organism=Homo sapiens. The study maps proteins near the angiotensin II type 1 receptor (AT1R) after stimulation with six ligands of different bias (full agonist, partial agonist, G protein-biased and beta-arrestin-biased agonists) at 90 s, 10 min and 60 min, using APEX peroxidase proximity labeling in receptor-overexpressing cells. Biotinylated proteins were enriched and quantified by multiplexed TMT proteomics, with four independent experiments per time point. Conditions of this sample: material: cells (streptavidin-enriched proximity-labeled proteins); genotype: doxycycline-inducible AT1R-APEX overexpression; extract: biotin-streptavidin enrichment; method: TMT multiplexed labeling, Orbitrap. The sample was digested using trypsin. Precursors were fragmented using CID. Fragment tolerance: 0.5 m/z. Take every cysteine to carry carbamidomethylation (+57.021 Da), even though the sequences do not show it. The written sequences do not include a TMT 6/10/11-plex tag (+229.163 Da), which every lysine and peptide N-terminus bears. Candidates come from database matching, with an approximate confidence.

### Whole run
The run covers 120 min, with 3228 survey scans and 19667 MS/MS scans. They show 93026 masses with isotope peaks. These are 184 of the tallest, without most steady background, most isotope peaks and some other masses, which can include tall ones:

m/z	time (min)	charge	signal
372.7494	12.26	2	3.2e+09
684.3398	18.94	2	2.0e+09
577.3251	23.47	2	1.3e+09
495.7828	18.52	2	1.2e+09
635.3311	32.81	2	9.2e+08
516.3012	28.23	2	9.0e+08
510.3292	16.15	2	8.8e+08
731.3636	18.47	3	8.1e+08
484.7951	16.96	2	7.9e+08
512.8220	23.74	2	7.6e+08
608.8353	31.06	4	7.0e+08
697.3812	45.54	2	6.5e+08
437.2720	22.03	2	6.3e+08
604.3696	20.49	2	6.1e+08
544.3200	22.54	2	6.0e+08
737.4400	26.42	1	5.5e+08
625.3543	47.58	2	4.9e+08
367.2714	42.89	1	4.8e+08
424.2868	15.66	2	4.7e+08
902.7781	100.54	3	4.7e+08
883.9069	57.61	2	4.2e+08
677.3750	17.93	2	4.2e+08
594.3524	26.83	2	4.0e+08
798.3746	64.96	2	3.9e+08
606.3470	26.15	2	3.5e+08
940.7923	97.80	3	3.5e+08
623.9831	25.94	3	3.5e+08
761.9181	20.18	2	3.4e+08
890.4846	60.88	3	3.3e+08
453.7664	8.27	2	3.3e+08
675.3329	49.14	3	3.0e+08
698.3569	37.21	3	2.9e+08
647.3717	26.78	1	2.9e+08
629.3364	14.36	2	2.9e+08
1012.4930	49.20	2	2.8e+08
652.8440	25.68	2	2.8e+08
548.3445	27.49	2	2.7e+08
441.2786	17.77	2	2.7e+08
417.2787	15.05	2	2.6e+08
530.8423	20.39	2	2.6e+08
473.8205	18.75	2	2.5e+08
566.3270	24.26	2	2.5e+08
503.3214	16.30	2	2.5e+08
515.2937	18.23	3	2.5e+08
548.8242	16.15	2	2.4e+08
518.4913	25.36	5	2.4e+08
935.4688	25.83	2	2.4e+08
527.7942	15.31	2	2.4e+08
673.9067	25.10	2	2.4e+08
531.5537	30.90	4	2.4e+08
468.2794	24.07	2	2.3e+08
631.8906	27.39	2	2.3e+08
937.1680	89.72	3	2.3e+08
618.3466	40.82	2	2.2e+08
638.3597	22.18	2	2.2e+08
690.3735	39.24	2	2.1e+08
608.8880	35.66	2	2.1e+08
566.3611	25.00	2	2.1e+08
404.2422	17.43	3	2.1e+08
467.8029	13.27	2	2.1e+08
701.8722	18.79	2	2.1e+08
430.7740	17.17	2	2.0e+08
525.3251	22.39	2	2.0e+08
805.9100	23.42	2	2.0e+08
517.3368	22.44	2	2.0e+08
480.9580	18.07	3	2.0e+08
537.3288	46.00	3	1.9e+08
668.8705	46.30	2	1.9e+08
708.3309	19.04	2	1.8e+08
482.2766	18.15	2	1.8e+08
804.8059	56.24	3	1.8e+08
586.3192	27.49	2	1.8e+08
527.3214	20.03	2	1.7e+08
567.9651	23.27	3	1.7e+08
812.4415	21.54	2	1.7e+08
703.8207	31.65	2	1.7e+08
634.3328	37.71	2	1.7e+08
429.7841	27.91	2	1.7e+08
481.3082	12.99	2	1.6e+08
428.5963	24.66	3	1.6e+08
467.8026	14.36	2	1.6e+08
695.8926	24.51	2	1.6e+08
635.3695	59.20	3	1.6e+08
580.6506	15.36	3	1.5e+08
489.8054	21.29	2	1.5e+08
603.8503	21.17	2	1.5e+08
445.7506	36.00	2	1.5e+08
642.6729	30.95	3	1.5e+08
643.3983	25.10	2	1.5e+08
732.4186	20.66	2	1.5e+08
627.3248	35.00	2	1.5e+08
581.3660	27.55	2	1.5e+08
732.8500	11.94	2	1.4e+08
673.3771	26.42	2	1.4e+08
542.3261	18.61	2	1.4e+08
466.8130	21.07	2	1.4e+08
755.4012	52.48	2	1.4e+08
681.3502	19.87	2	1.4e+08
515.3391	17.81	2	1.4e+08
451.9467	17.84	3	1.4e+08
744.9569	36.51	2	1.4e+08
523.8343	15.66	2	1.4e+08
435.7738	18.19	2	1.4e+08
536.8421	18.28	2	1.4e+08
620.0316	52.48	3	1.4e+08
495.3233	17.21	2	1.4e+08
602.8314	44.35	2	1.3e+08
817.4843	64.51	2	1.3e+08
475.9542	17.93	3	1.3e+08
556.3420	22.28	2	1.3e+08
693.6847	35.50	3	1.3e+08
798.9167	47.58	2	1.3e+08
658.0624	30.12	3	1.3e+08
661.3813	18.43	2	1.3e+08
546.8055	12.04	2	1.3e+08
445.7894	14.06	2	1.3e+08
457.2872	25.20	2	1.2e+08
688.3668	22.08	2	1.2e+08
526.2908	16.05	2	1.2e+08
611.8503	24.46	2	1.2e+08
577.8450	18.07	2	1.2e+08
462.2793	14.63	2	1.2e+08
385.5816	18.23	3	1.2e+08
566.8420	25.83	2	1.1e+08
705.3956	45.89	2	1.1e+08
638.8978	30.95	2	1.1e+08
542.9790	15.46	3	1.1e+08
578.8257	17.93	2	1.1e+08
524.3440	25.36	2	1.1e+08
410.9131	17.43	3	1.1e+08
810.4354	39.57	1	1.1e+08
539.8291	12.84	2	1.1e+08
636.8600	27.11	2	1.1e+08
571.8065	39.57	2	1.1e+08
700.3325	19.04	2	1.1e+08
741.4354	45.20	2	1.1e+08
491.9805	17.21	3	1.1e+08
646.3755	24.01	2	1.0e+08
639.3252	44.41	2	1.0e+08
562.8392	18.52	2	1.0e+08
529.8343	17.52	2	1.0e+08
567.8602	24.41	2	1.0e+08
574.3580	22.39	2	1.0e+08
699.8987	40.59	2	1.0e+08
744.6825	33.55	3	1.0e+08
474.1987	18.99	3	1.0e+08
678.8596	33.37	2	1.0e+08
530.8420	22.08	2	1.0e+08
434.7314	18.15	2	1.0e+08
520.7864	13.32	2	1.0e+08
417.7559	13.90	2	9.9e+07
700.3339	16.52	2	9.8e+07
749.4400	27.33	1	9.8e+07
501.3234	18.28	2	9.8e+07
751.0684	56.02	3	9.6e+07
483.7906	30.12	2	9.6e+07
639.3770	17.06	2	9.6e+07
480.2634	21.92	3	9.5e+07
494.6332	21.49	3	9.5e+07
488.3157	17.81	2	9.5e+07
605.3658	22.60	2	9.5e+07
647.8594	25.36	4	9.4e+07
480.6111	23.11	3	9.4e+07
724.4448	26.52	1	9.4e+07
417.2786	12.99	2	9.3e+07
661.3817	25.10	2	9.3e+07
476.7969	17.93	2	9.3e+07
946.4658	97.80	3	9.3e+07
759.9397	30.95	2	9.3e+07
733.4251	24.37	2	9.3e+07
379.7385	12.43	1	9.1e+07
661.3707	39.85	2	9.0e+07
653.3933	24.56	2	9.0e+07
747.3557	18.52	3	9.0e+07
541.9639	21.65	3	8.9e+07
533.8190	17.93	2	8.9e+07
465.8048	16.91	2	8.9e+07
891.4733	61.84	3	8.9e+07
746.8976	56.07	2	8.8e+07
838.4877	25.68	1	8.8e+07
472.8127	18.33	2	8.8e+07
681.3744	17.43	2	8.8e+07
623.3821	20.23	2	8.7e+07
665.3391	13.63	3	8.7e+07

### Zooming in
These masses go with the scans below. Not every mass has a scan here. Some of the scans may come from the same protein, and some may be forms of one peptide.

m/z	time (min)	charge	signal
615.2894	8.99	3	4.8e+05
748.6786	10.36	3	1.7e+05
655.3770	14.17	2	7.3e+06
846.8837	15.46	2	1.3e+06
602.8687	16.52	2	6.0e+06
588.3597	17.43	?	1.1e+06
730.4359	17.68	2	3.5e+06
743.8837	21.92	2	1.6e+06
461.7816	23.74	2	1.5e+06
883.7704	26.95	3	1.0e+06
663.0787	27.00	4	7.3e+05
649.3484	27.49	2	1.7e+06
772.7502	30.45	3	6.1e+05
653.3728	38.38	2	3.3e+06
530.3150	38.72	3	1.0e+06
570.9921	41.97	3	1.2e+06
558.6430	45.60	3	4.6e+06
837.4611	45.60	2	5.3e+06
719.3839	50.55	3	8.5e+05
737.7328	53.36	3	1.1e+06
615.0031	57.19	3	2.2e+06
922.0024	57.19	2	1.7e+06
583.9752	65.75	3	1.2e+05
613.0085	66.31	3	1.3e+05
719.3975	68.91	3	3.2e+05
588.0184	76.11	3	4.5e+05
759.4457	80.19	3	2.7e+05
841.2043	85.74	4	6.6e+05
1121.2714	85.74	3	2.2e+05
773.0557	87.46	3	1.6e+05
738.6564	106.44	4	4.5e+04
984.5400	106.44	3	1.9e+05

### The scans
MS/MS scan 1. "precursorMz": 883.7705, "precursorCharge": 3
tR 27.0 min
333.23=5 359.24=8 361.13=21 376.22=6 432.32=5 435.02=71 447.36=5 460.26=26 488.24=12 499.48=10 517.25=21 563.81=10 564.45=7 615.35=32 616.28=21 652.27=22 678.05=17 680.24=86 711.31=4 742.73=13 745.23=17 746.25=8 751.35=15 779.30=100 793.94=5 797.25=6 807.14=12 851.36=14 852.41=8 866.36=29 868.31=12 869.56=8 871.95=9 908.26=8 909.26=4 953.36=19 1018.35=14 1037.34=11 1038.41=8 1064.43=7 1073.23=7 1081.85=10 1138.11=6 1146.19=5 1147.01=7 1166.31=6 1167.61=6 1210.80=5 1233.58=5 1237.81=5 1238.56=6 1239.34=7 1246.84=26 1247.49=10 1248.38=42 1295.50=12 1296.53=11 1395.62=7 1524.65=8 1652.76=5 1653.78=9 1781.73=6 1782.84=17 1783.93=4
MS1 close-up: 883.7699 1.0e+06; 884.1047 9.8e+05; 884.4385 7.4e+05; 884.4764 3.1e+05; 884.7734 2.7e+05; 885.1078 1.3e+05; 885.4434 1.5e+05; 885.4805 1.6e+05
Possible peptides: {"EEQEYEEEVEEEPRPAAK": "99%"}
Assignments:
376.22,y1
435.02,y6²⁺
447.36,y2
460.26,a2
488.24,b2
499.48,y7²⁺
563.81,y8²⁺
615.35,y4
678.05,y10²⁺
742.73,y11²⁺
745.23,b4
746.25,b4 M+1
807.14,y12²⁺
908.26,b5
909.26,b5 M+1
953.36,y14²⁺
1018.35,b14²⁺
1037.34,b6
1038.41,b6 M+1
1081.85,y16²⁺
1146.19,y17²⁺
1238.56,y9-NH3
1295.50,b8
1296.53,b8 M+1
1652.76,b11
1781.73,b12

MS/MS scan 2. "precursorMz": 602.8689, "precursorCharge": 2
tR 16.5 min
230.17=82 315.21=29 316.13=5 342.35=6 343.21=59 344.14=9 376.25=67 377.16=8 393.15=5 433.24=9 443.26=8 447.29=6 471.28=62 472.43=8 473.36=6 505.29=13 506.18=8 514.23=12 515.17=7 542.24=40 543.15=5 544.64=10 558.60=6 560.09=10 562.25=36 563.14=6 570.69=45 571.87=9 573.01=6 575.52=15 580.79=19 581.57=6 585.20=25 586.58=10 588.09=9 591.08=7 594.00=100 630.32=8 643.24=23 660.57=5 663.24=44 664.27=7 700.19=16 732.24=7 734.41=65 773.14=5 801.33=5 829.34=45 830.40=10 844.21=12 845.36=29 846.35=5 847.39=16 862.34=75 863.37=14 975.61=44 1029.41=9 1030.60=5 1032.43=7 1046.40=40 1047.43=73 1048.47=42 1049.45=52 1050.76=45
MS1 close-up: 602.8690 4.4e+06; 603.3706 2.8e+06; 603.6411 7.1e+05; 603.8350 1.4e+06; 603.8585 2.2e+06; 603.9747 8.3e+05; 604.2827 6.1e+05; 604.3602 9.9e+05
Possible peptides: {"LQATGEK": "99%"}
Assignments:
315.21,a1
343.21,b1
376.25,y1
377.16,y1 M+1
443.26,a2
471.28,b2
472.43,b2 M+1
505.29,y2
514.23,a3
542.24,b3
543.15,b3 M+1
562.25,y3
563.14,y3 M+1
594.00,parent-H2O²⁺
643.24,b4
663.24,y4
664.27,y4 M+1
700.19,b5
734.41,y5
801.33,a6
829.34,b6
830.40,b6 M+1
845.36,y6-NH3
846.35,y6-NH3 M+1
862.34,y6
863.37,y6 M+1

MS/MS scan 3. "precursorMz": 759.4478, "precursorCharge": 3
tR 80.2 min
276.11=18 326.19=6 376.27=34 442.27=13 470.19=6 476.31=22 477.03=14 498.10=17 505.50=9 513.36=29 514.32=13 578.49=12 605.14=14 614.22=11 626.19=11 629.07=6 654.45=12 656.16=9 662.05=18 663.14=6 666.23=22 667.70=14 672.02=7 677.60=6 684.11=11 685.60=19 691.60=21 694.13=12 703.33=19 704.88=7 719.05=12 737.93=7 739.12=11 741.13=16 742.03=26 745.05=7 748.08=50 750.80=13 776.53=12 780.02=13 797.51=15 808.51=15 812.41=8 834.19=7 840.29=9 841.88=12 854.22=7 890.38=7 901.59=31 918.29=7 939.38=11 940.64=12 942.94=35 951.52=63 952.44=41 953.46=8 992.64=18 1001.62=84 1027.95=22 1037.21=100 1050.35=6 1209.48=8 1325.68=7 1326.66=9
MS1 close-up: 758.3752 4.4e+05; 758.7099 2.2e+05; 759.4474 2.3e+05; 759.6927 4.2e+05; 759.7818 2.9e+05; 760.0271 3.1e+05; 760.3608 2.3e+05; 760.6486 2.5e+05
Possible peptides: {"VLPN[Deamidated]GEVSLSVPDLIHK": "95%"}
Assignments:
376.27,y1
442.27,b2
476.31,y6²⁺
513.36,y2
514.32,y2 M+1
614.22,b10²⁺
626.19,y9²⁺ or y3
654.45,b4
719.05,y11²⁺
840.29,b6
918.29,y15²⁺
939.38,b7
951.52,y6
952.44,y6 M+1
1325.68,b11

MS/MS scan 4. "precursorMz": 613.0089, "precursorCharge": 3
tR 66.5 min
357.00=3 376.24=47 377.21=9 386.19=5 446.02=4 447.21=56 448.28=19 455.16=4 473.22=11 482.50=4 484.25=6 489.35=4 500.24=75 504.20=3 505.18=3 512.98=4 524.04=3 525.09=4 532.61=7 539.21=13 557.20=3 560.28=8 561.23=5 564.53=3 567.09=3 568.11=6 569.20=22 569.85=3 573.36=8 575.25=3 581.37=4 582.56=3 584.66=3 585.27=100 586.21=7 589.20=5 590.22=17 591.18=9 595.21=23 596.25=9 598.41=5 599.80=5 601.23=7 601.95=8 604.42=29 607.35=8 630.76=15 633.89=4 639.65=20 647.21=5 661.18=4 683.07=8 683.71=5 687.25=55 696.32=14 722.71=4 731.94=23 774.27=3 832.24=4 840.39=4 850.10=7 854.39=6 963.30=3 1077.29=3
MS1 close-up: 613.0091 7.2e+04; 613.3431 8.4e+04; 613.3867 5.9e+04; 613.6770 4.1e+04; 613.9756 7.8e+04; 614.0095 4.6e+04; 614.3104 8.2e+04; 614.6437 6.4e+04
Possible peptides: {"FDDLENLNSLAK": "99%"}
Assignments:
376.24,y1
447.21,y2
448.28,y2 M+1
473.22,b6-H2O²⁺
539.21,b7²⁺
560.28,y3
639.65,b9²⁺
687.25,b10-H2O²⁺
696.32,b10²⁺
963.30,b6

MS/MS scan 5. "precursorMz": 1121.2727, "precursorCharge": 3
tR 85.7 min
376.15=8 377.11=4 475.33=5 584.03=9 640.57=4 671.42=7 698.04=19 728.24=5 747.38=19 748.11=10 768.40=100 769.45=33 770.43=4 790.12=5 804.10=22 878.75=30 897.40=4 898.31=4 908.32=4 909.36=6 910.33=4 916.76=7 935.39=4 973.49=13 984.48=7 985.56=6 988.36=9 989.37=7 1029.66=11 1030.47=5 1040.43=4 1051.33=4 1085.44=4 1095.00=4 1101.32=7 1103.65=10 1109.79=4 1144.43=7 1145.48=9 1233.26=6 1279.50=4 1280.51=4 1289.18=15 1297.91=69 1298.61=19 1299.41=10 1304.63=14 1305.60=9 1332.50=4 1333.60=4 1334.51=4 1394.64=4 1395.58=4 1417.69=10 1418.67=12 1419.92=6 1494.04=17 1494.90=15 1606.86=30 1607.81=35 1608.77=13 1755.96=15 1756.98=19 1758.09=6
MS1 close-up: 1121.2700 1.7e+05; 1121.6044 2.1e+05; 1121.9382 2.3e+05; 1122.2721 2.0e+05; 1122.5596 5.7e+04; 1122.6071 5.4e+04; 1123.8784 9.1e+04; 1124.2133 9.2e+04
Possible peptides: {"VNGEVSHVDIDVLPQIICCSEPPVVK": "99%"}
Assignments:
376.15,y1
475.33,y2
584.03,b9²⁺
640.57,b10²⁺
671.42,y4
698.04,b11²⁺
747.38,b12²⁺
768.40,y5
769.45,y5 M+1
804.10,b13²⁺
878.75,y13²⁺
897.40,y6
916.76,b15²⁺
973.49,b16²⁺
1029.66,b17²⁺
1109.79,b18²⁺
1233.26,b20²⁺
1297.91,b21²⁺
1304.63,y9
1305.60,y9 M+1
1417.69,y10
1494.04,b25²⁺
1606.86,b13
1607.81,b13 M+1
1755.96,y13
1756.98,y13 M+1

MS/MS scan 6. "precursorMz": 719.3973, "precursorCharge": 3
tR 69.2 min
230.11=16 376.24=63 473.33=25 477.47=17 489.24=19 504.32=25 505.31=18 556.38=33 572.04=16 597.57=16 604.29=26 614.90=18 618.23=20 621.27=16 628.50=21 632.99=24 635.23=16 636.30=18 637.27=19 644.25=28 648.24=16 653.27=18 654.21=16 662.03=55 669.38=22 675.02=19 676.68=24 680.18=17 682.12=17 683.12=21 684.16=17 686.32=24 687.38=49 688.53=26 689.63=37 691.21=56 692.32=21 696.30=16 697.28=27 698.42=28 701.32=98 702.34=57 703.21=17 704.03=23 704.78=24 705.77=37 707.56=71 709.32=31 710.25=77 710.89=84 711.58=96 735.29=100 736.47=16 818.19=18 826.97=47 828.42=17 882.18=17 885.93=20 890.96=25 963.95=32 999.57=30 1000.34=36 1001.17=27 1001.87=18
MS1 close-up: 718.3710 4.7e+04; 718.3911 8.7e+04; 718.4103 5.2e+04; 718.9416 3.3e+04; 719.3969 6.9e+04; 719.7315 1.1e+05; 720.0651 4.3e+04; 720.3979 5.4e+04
Possible peptides: {"GVAYDVPNPVFLEQK + a sodium ion in place of a proton (+21.982 Da) (site open)": "40%", "none of these": "60%"}
Assignments:
376.24,y1
504.32,y2
556.38,y7²⁺
572.04,b9²⁺
621.27,b10²⁺
662.03,y9²⁺
711.58,y10²⁺
735.29,b5
736.47,b5 M+1
826.97,b13²⁺
882.18,b14-H2O²⁺
885.93,y13²⁺
890.96,b14²⁺

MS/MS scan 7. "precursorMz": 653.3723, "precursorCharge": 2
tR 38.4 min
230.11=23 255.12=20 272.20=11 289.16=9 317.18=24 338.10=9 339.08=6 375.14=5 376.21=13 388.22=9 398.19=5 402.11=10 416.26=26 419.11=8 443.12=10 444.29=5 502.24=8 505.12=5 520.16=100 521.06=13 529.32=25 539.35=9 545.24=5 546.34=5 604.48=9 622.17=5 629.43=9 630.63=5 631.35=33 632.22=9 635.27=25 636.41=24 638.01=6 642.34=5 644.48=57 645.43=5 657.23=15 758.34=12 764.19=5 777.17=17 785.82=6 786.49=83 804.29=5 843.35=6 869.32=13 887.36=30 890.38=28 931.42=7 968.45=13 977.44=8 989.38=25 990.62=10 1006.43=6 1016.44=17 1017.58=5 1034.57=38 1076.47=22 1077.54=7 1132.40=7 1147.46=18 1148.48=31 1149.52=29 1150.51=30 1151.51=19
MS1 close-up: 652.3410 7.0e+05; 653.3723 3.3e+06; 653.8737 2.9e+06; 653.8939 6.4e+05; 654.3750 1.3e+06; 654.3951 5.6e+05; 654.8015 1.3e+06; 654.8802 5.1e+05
Possible peptides: {"SVLQETFPR": "99%"}
Assignments:
255.12,y2-NH3
272.20,y2
289.16,a1
317.18,b1
388.22,a2
398.19,b2-H2O
402.11,y3-NH3
416.26,b2
419.11,y3
502.24,y4-H2O
520.16,y4
521.06,y4 M+1
529.32,b3
644.48,parent-H2O²⁺
657.23,b4
777.17,y6
786.49,b5
869.32,b6-H2O
887.36,b6
890.38,y7
989.38,y8
1006.43,a7
1016.44,b7-H2O
1034.57,b7

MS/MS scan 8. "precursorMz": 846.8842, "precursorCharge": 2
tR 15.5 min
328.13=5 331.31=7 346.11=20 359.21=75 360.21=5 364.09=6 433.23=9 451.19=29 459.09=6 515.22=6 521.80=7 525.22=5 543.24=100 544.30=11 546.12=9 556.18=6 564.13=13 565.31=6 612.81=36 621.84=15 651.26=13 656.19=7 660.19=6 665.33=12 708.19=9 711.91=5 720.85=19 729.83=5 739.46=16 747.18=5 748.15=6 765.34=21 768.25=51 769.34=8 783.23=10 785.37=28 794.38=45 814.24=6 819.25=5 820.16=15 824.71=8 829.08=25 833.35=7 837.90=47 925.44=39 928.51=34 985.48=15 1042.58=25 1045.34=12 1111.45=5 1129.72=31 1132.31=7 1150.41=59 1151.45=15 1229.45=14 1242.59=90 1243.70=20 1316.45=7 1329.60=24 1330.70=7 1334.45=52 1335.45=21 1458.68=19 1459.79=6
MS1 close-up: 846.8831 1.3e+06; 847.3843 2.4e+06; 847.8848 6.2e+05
Possible peptides: {"EPSPQCGGSLSEES": "99%"}
Assignments:
331.31,a1
346.11,y3-H2O
359.21,b1
360.21,b1 M+1
364.09,y3
433.23,y4-H2O
451.19,y4
515.22,a3
525.22,b3-H2O
543.24,b3
544.30,b3 M+1
546.12,y5-H2O
564.13,y5
565.31,y5 M+1
651.26,y6
708.19,y7
747.18,y8-H2O
765.34,y8
768.25,b5
769.34,b5 M+1
837.90,parent-H2O²⁺
925.44,y9
928.51,b6
985.48,b7
1042.58,b8
1111.45,b9-H2O
1129.72,b9
1132.31,y11-H2O
1150.41,y11
1151.45,y11 M+1
1242.59,b10
1243.70,b10 M+1
1316.45,y13-H2O
1329.60,b11
1330.70,b11 M+1
1334.45,y13
1335.45,y13 M+1
1458.68,b12
1459.79,b12 M+1

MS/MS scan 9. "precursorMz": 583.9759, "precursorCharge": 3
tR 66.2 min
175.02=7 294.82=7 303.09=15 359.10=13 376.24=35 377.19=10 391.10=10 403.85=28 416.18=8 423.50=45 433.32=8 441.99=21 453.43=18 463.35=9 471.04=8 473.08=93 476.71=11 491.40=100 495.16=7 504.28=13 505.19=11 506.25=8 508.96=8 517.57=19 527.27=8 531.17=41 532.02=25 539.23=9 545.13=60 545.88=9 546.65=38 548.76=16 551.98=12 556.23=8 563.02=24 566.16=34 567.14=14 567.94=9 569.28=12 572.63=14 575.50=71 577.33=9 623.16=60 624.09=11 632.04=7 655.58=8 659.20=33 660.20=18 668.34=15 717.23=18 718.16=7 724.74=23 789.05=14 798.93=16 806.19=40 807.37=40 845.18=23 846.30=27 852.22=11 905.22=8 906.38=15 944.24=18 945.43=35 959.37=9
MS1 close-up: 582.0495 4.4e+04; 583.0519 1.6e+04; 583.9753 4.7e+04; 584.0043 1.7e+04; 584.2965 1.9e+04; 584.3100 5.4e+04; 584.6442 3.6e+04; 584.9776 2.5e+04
Possible peptides: {"NFPEQVFQDLQR": "99%"}
Assignments:
175.02,y1
303.09,y2
403.85,y6²⁺
416.18,y3
453.43,y7²⁺
473.08,b6²⁺ or b2-H2O
491.40,b2
517.57,y8²⁺
531.17,y4
546.65,b7²⁺
659.20,y5
660.20,y5 M+1
717.23,b4
718.16,b4 M+1
724.74,b10²⁺
806.19,y6
845.18,b5
905.22,y7
944.24,b6

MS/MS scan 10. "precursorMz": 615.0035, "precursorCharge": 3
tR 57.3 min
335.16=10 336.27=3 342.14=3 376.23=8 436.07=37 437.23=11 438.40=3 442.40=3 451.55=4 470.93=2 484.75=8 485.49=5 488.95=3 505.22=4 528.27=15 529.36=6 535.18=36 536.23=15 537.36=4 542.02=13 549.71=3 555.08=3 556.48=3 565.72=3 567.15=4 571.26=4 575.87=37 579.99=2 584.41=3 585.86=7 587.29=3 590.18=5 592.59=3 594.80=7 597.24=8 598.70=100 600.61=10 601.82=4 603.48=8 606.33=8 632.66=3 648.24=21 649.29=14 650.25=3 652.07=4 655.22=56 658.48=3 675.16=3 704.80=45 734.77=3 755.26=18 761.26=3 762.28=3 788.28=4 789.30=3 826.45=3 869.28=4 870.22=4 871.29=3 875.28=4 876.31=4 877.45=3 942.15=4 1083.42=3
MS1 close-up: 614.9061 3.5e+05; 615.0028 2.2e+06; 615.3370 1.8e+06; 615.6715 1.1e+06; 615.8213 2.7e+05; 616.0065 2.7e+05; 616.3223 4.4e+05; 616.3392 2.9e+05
Possible peptides: {"GLQPEDVNLLVTCR": "99%"}
Assignments:
335.16,y2
436.07,y3
437.23,y3 M+1
484.75,b7²⁺
528.27,b3
529.36,b3 M+1
535.18,y4
536.23,y4 M+1
542.02,b8²⁺
598.70,b9²⁺
648.24,y5
655.22,b10²⁺
704.80,b11²⁺
755.26,b12²⁺
761.26,y6

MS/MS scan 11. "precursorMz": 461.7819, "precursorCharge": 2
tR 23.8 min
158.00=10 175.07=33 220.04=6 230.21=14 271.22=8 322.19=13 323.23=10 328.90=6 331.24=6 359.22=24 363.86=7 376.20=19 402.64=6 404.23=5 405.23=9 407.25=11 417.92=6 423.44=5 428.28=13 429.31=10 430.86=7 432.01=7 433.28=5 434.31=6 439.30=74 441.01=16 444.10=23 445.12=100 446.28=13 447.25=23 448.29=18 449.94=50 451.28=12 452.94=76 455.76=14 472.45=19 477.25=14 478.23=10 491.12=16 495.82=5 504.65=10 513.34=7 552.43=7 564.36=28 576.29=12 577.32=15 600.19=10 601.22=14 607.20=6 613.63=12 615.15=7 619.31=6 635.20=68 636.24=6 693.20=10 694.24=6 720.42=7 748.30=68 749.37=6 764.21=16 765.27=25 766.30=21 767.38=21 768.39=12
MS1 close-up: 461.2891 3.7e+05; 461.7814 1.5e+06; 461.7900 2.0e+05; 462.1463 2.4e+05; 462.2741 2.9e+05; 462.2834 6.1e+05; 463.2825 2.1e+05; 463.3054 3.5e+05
Possible peptides: no confident match

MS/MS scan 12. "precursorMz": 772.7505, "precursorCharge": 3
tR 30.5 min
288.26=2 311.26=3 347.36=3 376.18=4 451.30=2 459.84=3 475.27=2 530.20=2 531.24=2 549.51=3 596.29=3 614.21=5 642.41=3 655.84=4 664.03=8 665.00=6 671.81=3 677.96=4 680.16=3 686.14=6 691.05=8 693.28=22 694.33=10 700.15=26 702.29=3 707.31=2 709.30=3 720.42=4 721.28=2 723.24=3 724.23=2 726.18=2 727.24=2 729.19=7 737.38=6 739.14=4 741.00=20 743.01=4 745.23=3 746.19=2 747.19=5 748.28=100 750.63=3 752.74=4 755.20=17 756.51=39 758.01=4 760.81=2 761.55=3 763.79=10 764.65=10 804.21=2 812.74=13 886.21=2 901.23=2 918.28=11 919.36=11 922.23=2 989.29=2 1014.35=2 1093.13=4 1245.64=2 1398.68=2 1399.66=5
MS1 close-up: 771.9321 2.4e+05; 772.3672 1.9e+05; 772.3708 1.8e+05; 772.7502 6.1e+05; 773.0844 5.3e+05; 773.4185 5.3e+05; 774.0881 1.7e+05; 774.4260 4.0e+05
Possible peptides: {"RPMLGPSEETAPQPPPAGVR": "90%"}
Assignments:
614.21,b3
691.05,b11-H2O²⁺
693.28,y7
694.33,y7 M+1
700.15,b11²⁺
727.24,b4
748.28,b12²⁺
756.51,a5
812.74,b13²⁺
918.28,y9
989.29,y10
1398.68,b11

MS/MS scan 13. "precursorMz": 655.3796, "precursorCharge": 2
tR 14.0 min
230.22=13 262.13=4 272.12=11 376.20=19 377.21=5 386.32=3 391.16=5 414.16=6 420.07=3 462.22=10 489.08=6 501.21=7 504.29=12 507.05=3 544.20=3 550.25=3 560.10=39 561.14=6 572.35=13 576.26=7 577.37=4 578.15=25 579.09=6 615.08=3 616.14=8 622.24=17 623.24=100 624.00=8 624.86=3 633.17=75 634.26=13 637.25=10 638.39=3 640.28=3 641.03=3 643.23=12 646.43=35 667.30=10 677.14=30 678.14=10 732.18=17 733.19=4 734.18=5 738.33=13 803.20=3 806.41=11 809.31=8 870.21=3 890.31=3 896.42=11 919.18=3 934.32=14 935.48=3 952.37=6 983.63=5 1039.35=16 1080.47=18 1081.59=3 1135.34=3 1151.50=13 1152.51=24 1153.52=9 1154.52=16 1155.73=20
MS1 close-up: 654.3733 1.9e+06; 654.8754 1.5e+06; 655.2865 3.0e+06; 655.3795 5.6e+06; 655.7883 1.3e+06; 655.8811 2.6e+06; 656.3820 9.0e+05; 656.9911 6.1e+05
Possible peptides: {"PSSAAYQK": "99%"}
Assignments:
376.20,y1
377.21,y1 M+1
386.32,a2
414.16,b2
501.21,b3
504.29,y2
572.35,b4
643.23,b5
646.43,parent-H2O²⁺
667.30,y3
738.33,y4
806.41,b6
809.31,y5
896.42,y6
934.32,b7
935.48,b7 M+1

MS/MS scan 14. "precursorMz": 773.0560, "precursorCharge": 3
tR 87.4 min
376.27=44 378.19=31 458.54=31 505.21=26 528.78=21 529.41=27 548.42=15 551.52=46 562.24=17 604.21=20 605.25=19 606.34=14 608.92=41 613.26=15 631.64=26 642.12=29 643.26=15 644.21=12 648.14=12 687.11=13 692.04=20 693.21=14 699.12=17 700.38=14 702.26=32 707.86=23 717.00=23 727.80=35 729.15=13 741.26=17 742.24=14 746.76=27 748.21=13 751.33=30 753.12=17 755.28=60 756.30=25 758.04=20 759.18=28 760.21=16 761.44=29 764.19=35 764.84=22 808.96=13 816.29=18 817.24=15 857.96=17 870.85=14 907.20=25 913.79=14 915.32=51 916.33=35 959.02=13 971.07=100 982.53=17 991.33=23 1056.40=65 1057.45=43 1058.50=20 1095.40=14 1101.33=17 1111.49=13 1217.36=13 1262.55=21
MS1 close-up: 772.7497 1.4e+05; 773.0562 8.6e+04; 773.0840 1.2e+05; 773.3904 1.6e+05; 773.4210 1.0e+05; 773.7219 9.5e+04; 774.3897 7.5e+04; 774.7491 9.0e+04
Possible peptides: {"CLIAEVWCPEADLQDLR": "99%"}
Assignments:
528.78,y9²⁺
608.92,y10²⁺
687.11,b4
702.26,y11²⁺
741.26,y6-H2O
751.33,y12²⁺
759.18,y6
760.21,y6 M+1
816.29,b5
915.32,b6
916.33,b6 M+1
1056.40,y9
1057.45,y9 M+1
1101.33,b7

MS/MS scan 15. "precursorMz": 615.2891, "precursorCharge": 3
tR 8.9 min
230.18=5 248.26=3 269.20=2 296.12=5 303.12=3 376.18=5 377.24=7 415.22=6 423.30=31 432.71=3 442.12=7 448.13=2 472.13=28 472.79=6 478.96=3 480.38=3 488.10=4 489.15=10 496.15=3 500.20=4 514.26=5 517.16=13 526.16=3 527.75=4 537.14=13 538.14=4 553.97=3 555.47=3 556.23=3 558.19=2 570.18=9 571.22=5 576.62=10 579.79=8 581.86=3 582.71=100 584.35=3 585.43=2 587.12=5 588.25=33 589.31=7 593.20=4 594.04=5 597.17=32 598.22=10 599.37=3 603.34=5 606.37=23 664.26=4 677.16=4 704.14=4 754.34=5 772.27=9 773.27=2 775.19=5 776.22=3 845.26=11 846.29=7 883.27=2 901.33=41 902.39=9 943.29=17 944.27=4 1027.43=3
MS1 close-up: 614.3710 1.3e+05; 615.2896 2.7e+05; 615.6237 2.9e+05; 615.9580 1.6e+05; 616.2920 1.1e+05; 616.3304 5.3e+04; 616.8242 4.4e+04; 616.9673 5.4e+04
Possible peptides: {"TADAPSEPAAS[Phospho]PHQR": "98%"}
Assignments:
423.30,y8-H3PO4²⁺ or y7²⁺
472.13,y8²⁺
489.15,a3
517.16,b3
537.14,y4
538.14,y4 M+1
570.18,b4-H2O
579.79,y11-H3PO4²⁺
582.71,parent-H3PO4³⁺
588.25,b4
589.31,b4 M+1
664.26,y12²⁺
677.16,y6-H3PO4
704.14,y5
772.27,b6
773.27,b6 M+1
775.19,y6
776.22,y6 M+1
845.26,y8-H3PO4
901.33,b7
902.39,b7 M+1
943.29,y8
944.27,y8 M+1

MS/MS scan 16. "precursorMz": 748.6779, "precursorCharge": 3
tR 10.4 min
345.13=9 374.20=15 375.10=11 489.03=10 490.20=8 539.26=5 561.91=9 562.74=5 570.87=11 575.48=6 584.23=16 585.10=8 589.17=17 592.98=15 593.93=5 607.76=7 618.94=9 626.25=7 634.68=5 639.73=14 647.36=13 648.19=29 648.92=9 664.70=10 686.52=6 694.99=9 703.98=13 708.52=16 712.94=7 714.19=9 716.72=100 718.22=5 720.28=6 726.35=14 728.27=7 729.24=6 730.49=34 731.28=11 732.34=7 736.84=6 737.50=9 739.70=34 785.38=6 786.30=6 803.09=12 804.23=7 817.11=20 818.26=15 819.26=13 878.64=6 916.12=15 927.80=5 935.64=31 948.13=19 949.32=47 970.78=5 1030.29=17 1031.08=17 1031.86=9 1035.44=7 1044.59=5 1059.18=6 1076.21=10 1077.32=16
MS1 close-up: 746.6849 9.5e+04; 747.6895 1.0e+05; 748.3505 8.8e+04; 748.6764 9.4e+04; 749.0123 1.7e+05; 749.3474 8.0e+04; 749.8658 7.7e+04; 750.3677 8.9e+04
Possible peptides: {"DENQSINHQMAQEDAQ[Deamidated]R": "75%", "DENQSINHQMAQ[Deamidated]EDAQR": "15%", "DENQSINHQ[Deamidated]MAQEDAQR": "5%"}
Assignments (top candidate):
345.13,b1
374.20,y6²⁺
539.26,y9²⁺
584.23,b8²⁺
607.76,y10²⁺
618.94,y5
648.19,b9²⁺
664.70,y11²⁺
714.19,b10²⁺
785.38,b5-H2O
803.09,b5
804.23,b5 M+1
935.64,b14²⁺
949.32,y8
970.78,b15²⁺
1030.29,b7
1035.44,b16²⁺
1077.32,y9

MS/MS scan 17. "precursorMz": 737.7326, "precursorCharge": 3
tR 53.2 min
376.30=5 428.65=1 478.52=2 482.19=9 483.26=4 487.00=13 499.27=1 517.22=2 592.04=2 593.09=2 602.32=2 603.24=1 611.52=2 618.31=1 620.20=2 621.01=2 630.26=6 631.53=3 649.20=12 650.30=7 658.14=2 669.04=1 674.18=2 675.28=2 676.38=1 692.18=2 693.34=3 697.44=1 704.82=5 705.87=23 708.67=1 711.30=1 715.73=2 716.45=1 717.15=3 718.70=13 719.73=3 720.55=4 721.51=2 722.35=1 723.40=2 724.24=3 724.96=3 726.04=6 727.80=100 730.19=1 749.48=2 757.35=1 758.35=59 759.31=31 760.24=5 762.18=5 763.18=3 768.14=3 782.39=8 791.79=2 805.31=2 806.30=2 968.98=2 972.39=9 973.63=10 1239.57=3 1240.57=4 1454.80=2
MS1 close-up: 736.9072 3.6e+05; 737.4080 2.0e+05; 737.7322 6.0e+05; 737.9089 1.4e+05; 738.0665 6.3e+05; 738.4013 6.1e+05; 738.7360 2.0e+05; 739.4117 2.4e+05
Possible peptides: {"SVTIQPPTGEPLLGNDSTR": "90%"}
Assignments:
487.00,y9²⁺
517.22,b3
592.04,y5
620.20,b10²⁺
649.20,y6
650.30,y6 M+1
718.70,y14-NH3²⁺ or y14-H2O²⁺
727.80,y14²⁺
758.35,b5
759.31,b5 M+1
762.18,y7
782.39,b13²⁺ or y15-H2O²⁺
791.79,y15²⁺
972.39,y9
1239.57,b10

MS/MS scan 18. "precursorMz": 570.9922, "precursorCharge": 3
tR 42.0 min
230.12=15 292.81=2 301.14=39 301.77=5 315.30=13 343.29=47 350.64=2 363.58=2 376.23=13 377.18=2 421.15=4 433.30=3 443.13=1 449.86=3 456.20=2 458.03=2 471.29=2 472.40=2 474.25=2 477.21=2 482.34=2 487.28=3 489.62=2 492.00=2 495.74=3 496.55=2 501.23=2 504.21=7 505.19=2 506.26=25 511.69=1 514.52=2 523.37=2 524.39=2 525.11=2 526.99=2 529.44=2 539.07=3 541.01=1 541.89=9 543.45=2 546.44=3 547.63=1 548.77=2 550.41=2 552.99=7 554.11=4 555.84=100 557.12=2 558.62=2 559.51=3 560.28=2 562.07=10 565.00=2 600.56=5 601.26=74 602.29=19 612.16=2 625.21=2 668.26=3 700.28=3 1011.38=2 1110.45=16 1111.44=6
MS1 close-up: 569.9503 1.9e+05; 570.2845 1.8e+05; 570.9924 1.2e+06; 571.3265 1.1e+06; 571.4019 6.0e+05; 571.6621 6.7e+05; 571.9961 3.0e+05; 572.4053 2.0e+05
Possible peptides: {"LHMDN[Deamidated]GLVPQK": "95%"}
Assignments:
301.14,y3²⁺
315.30,a1
343.29,b1
350.64,y4²⁺
376.23,y1
377.18,y1 M+1
421.15,b5²⁺
487.28,y2-NH3
504.21,y2
505.19,y2 M+1
506.26,b7²⁺
541.89,y8-H2O²⁺
555.84,b8²⁺
601.26,y3
602.29,y3 M+1
668.26,b10²⁺
700.28,y4
1011.38,b7
1110.45,b8
1111.44,b8 M+1

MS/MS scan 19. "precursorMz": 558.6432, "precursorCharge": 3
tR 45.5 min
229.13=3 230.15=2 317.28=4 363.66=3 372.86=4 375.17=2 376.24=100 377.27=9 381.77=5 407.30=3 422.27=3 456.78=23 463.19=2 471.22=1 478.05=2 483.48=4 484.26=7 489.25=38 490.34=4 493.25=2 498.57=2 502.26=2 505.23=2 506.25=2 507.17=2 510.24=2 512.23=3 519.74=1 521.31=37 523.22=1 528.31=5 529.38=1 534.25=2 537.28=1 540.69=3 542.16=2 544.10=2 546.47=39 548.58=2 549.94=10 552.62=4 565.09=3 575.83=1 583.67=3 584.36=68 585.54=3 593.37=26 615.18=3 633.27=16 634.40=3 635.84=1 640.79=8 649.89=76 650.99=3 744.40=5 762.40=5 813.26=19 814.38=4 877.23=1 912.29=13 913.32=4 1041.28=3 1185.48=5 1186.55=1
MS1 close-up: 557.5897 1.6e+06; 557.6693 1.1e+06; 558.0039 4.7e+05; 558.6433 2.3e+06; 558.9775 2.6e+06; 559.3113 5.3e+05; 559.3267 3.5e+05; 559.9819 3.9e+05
Possible peptides: {"EFSGYVESGLK": "99%"}
Assignments:
317.28,y4²⁺
376.24,y1
377.27,y1 M+1
381.77,y5²⁺
407.30,b5²⁺
422.27,y6-H2O²⁺
456.78,b6²⁺
489.25,y2
490.34,y2 M+1
521.31,b7²⁺
528.31,y3-H2O
529.38,y3-H2O M+1
546.47,y3
552.62,parent-H2O³⁺
584.36,b9-H2O²⁺
593.37,b9²⁺ or b3
633.27,y4
634.40,y4 M+1
640.79,b10-H2O²⁺
649.89,b10²⁺
744.40,y5-H2O
762.40,y5
813.26,b5
814.38,b5 M+1
912.29,b6
913.32,b6 M+1
1041.28,b7
1185.48,b9
1186.55,b9 M+1

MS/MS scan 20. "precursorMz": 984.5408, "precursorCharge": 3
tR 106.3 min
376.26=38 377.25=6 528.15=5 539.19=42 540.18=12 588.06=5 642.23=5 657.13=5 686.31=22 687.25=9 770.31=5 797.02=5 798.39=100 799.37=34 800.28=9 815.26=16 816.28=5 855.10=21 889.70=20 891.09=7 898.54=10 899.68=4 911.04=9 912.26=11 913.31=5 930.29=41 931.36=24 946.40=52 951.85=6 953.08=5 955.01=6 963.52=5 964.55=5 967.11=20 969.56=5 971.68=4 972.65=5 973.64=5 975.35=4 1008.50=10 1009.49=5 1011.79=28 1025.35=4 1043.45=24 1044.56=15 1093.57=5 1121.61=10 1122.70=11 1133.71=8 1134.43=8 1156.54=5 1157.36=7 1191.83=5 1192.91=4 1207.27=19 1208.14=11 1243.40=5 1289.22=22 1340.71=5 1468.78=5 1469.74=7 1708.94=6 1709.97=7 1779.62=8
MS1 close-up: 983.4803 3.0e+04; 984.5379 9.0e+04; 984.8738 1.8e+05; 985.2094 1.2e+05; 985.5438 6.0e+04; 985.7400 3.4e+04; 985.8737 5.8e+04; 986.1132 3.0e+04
Possible peptides: {"QGLNGVPILSEEELSLLDEFYK": "99%"}
Assignments:
376.26,y1
377.25,y1 M+1
528.15,b3
539.19,y2
540.18,y2 M+1
642.23,b4
686.31,y3
687.25,y3 M+1
798.39,b6 or b13²⁺
815.26,y4
816.28,y4 M+1
855.10,b14²⁺
898.54,b15²⁺
930.29,y5
931.36,y5 M+1
946.40,b16-H2O²⁺
955.01,b16²⁺
963.52,y14-H2O²⁺
972.65,y14²⁺
1008.50,b8
1009.49,b8 M+1
1011.79,b17²⁺
1043.45,y6
1044.56,y6 M+1
1093.57,a9
1121.61,b9
1133.71,b19²⁺
1156.54,y7
1207.27,b20²⁺
1708.94,b14
1709.97,b14 M+1

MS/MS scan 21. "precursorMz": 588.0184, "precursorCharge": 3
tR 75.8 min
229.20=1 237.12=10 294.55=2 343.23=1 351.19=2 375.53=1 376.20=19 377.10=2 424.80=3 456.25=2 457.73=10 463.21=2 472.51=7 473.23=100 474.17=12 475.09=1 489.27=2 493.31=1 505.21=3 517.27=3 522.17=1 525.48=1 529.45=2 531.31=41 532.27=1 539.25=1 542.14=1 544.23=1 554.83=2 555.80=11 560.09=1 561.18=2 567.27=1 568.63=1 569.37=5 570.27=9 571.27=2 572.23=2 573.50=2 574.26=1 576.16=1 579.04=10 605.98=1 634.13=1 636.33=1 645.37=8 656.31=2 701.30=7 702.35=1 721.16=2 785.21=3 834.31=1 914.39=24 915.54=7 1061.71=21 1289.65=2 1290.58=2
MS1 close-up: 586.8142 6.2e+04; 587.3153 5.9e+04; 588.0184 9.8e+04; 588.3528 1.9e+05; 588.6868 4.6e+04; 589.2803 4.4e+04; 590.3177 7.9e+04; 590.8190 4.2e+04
Possible peptides: {"IILSEEFIDPK": "99%"}
Assignments:
237.12,y2²⁺
351.19,y4²⁺
376.20,y1
377.10,y1 M+1
424.80,y5²⁺
457.73,b6²⁺
473.23,y2
474.17,y2 M+1
531.31,b7²⁺
569.37,b3
570.27,y3-H2O
571.27,y3-H2O M+1
579.04,b8-H2O²⁺
914.39,b6
915.54,b6 M+1
1061.71,b7
1289.65,b9
1290.58,b9 M+1

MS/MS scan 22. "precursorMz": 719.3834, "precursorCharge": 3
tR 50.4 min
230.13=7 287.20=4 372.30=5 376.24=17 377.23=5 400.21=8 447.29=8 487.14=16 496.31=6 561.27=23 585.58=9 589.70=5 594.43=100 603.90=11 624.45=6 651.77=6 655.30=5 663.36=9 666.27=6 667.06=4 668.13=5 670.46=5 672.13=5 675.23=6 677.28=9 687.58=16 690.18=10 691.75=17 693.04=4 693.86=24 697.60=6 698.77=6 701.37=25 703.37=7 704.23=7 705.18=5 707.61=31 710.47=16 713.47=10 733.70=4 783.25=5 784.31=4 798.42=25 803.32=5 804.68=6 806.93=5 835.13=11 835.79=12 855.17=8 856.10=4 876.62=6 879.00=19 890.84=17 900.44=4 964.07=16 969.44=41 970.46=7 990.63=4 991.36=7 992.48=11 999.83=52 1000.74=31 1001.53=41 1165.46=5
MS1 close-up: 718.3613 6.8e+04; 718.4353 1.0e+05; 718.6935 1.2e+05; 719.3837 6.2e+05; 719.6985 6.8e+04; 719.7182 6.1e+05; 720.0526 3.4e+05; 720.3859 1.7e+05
Possible peptides: {"GLSPAQADSQFLENAK with a sodium ion in place of a proton (+21.982 Da) (unlocalised)": "90%"}
Assignments:
287.20,b1
372.30,a2
376.24,y1
377.23,y1 M+1
400.21,b2
447.29,y2
487.14,b3
496.31,b8²⁺
561.27,y3
603.90,b10²⁺
651.77,y9²⁺
655.30,b5
677.28,b11²⁺
687.58,y10²⁺
690.18,y4
713.47,parent-H2O³⁺
783.25,b6
798.42,b13²⁺
803.32,y5
835.79,y13²⁺
855.17,b14²⁺
879.00,y14²⁺
890.84,b15²⁺
991.36,b8
1165.46,y8

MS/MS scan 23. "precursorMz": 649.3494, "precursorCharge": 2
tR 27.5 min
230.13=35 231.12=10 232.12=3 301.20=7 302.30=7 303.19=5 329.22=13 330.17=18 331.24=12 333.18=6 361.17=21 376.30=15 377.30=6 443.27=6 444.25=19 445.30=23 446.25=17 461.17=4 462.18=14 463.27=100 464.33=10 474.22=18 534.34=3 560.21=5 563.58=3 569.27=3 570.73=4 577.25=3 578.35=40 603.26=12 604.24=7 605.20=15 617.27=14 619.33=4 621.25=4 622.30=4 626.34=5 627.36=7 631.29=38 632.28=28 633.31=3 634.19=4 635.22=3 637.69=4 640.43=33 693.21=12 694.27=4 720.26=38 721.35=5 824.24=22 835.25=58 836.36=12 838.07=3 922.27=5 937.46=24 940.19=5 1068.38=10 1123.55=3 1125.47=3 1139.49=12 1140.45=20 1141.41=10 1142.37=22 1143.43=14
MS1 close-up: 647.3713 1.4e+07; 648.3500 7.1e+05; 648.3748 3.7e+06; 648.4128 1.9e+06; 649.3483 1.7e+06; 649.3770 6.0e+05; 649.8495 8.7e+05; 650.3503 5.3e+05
Possible peptides: {"MIMDDSK": "99%"}
Assignments:
333.18,a1
361.17,b1
376.30,y1
445.30,y2-H2O
463.27,y2
464.33,y2 M+1
474.22,b2
560.21,y3-H2O
577.25,a3
578.35,y3
605.20,b3
640.43,parent-H2O²⁺
693.21,y4
694.27,y4 M+1
720.26,b4
721.35,b4 M+1
824.24,y5
835.25,b5
836.36,b5 M+1
922.27,b6
937.46,y6

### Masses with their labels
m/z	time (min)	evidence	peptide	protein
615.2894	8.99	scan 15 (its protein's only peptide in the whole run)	TADAPSEPAAS[Phospho]PHQR	FAM171A1 (rests on one peptide)
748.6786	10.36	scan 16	DENQSINHQMAQEDAQ[Deamidated]R (site uncertain)	ANXA7
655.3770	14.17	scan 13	PSSAAYQK	SDC2
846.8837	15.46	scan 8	EPSPQCGGSLSEES	NHSL1
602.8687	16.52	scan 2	LQATGEK	ADCY6
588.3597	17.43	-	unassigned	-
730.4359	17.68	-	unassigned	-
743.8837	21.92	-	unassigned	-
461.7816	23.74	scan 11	unassigned	-
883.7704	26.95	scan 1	EEQEYEEEVEEEPRPAAK	EPB41L2
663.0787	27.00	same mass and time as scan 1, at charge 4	EEQEYEEEVEEEPRPAAK	EPB41L2
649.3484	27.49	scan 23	MIMDDSK	NRP1
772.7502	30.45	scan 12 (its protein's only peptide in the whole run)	RPMLGPSEETAPQPPPAGVR	CRACD (rests on one peptide)
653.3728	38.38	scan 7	SVLQETFPR	C1orf226
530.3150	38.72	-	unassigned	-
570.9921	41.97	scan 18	LHMDN[Deamidated]GLVPQK	HLCS
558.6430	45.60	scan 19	EFSGYVESGLK	ANXA7
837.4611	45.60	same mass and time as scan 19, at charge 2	EFSGYVESGLK	ANXA7
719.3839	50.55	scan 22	GLSPAQADSQFLENAK + a sodium ion in place of a proton (+21.982 Da) (site open)	EPB41L2
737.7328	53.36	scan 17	SVTIQPPTGEPLLGNDSTR	VANGL1
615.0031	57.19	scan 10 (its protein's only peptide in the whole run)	GLQPEDVNLLVTCR	SLC5A3 (rests on one peptide)
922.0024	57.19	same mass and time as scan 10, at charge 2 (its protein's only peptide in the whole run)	GLQPEDVNLLVTCR	SLC5A3 (rests on one peptide)
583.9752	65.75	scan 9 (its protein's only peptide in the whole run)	NFPEQVFQDLQR	MACF1 (rests on one peptide)
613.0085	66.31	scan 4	FDDLENLNSLAK	PATJ
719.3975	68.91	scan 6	GVAYDVPNPVFLEQK + a sodium ion in place of a proton (+21.982 Da) (site open) (only a guess)	CYP51A1, if the peptide is right
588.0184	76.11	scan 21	IILSEEFIDPK	VANGL1
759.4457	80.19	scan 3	VLPN[Deamidated]GEVSLSVPDLIHK	C1orf226
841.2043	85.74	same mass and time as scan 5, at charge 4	VNGEVSHVDIDVLPQIICCSEPPVVK	EPB41L2
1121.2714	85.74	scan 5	VNGEVSHVDIDVLPQIICCSEPPVVK	EPB41L2
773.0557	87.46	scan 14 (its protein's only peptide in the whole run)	CLIAEVWCPEADLQDLR	ATP6V0A2 (rests on one peptide)
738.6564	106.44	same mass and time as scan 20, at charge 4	QGLNGVPILSEEELSLLDEFYK	CAPRIN1
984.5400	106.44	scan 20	QGLNGVPILSEEELSLLDEFYK	CAPRIN1

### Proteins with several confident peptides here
- Scans 1, 5 and 22: 3 peptides of Band 4.1-like protein 2 (EPB41L2, O43491). These scans cover residues 384-399, 769-786 and 849-874 of its 1005 residues.
- Scans 3 and 7: 2 peptides of Uncharacterized protein C1orf226 (C1orf226, A1L170). These scans cover residues 107-115 and 189-205 of its 272 residues.
- Scans 16 and 19: 2 peptides of Annexin A7 (ANXA7, P20073). These scans cover residues 332-348 and 398-408 of its 488 residues.
- Scans 17 and 21: 2 peptides of Vang-like protein 1 (VANGL1, Q8TAA9). These scans cover residues 45-63 and 500-510 of its 524 residues.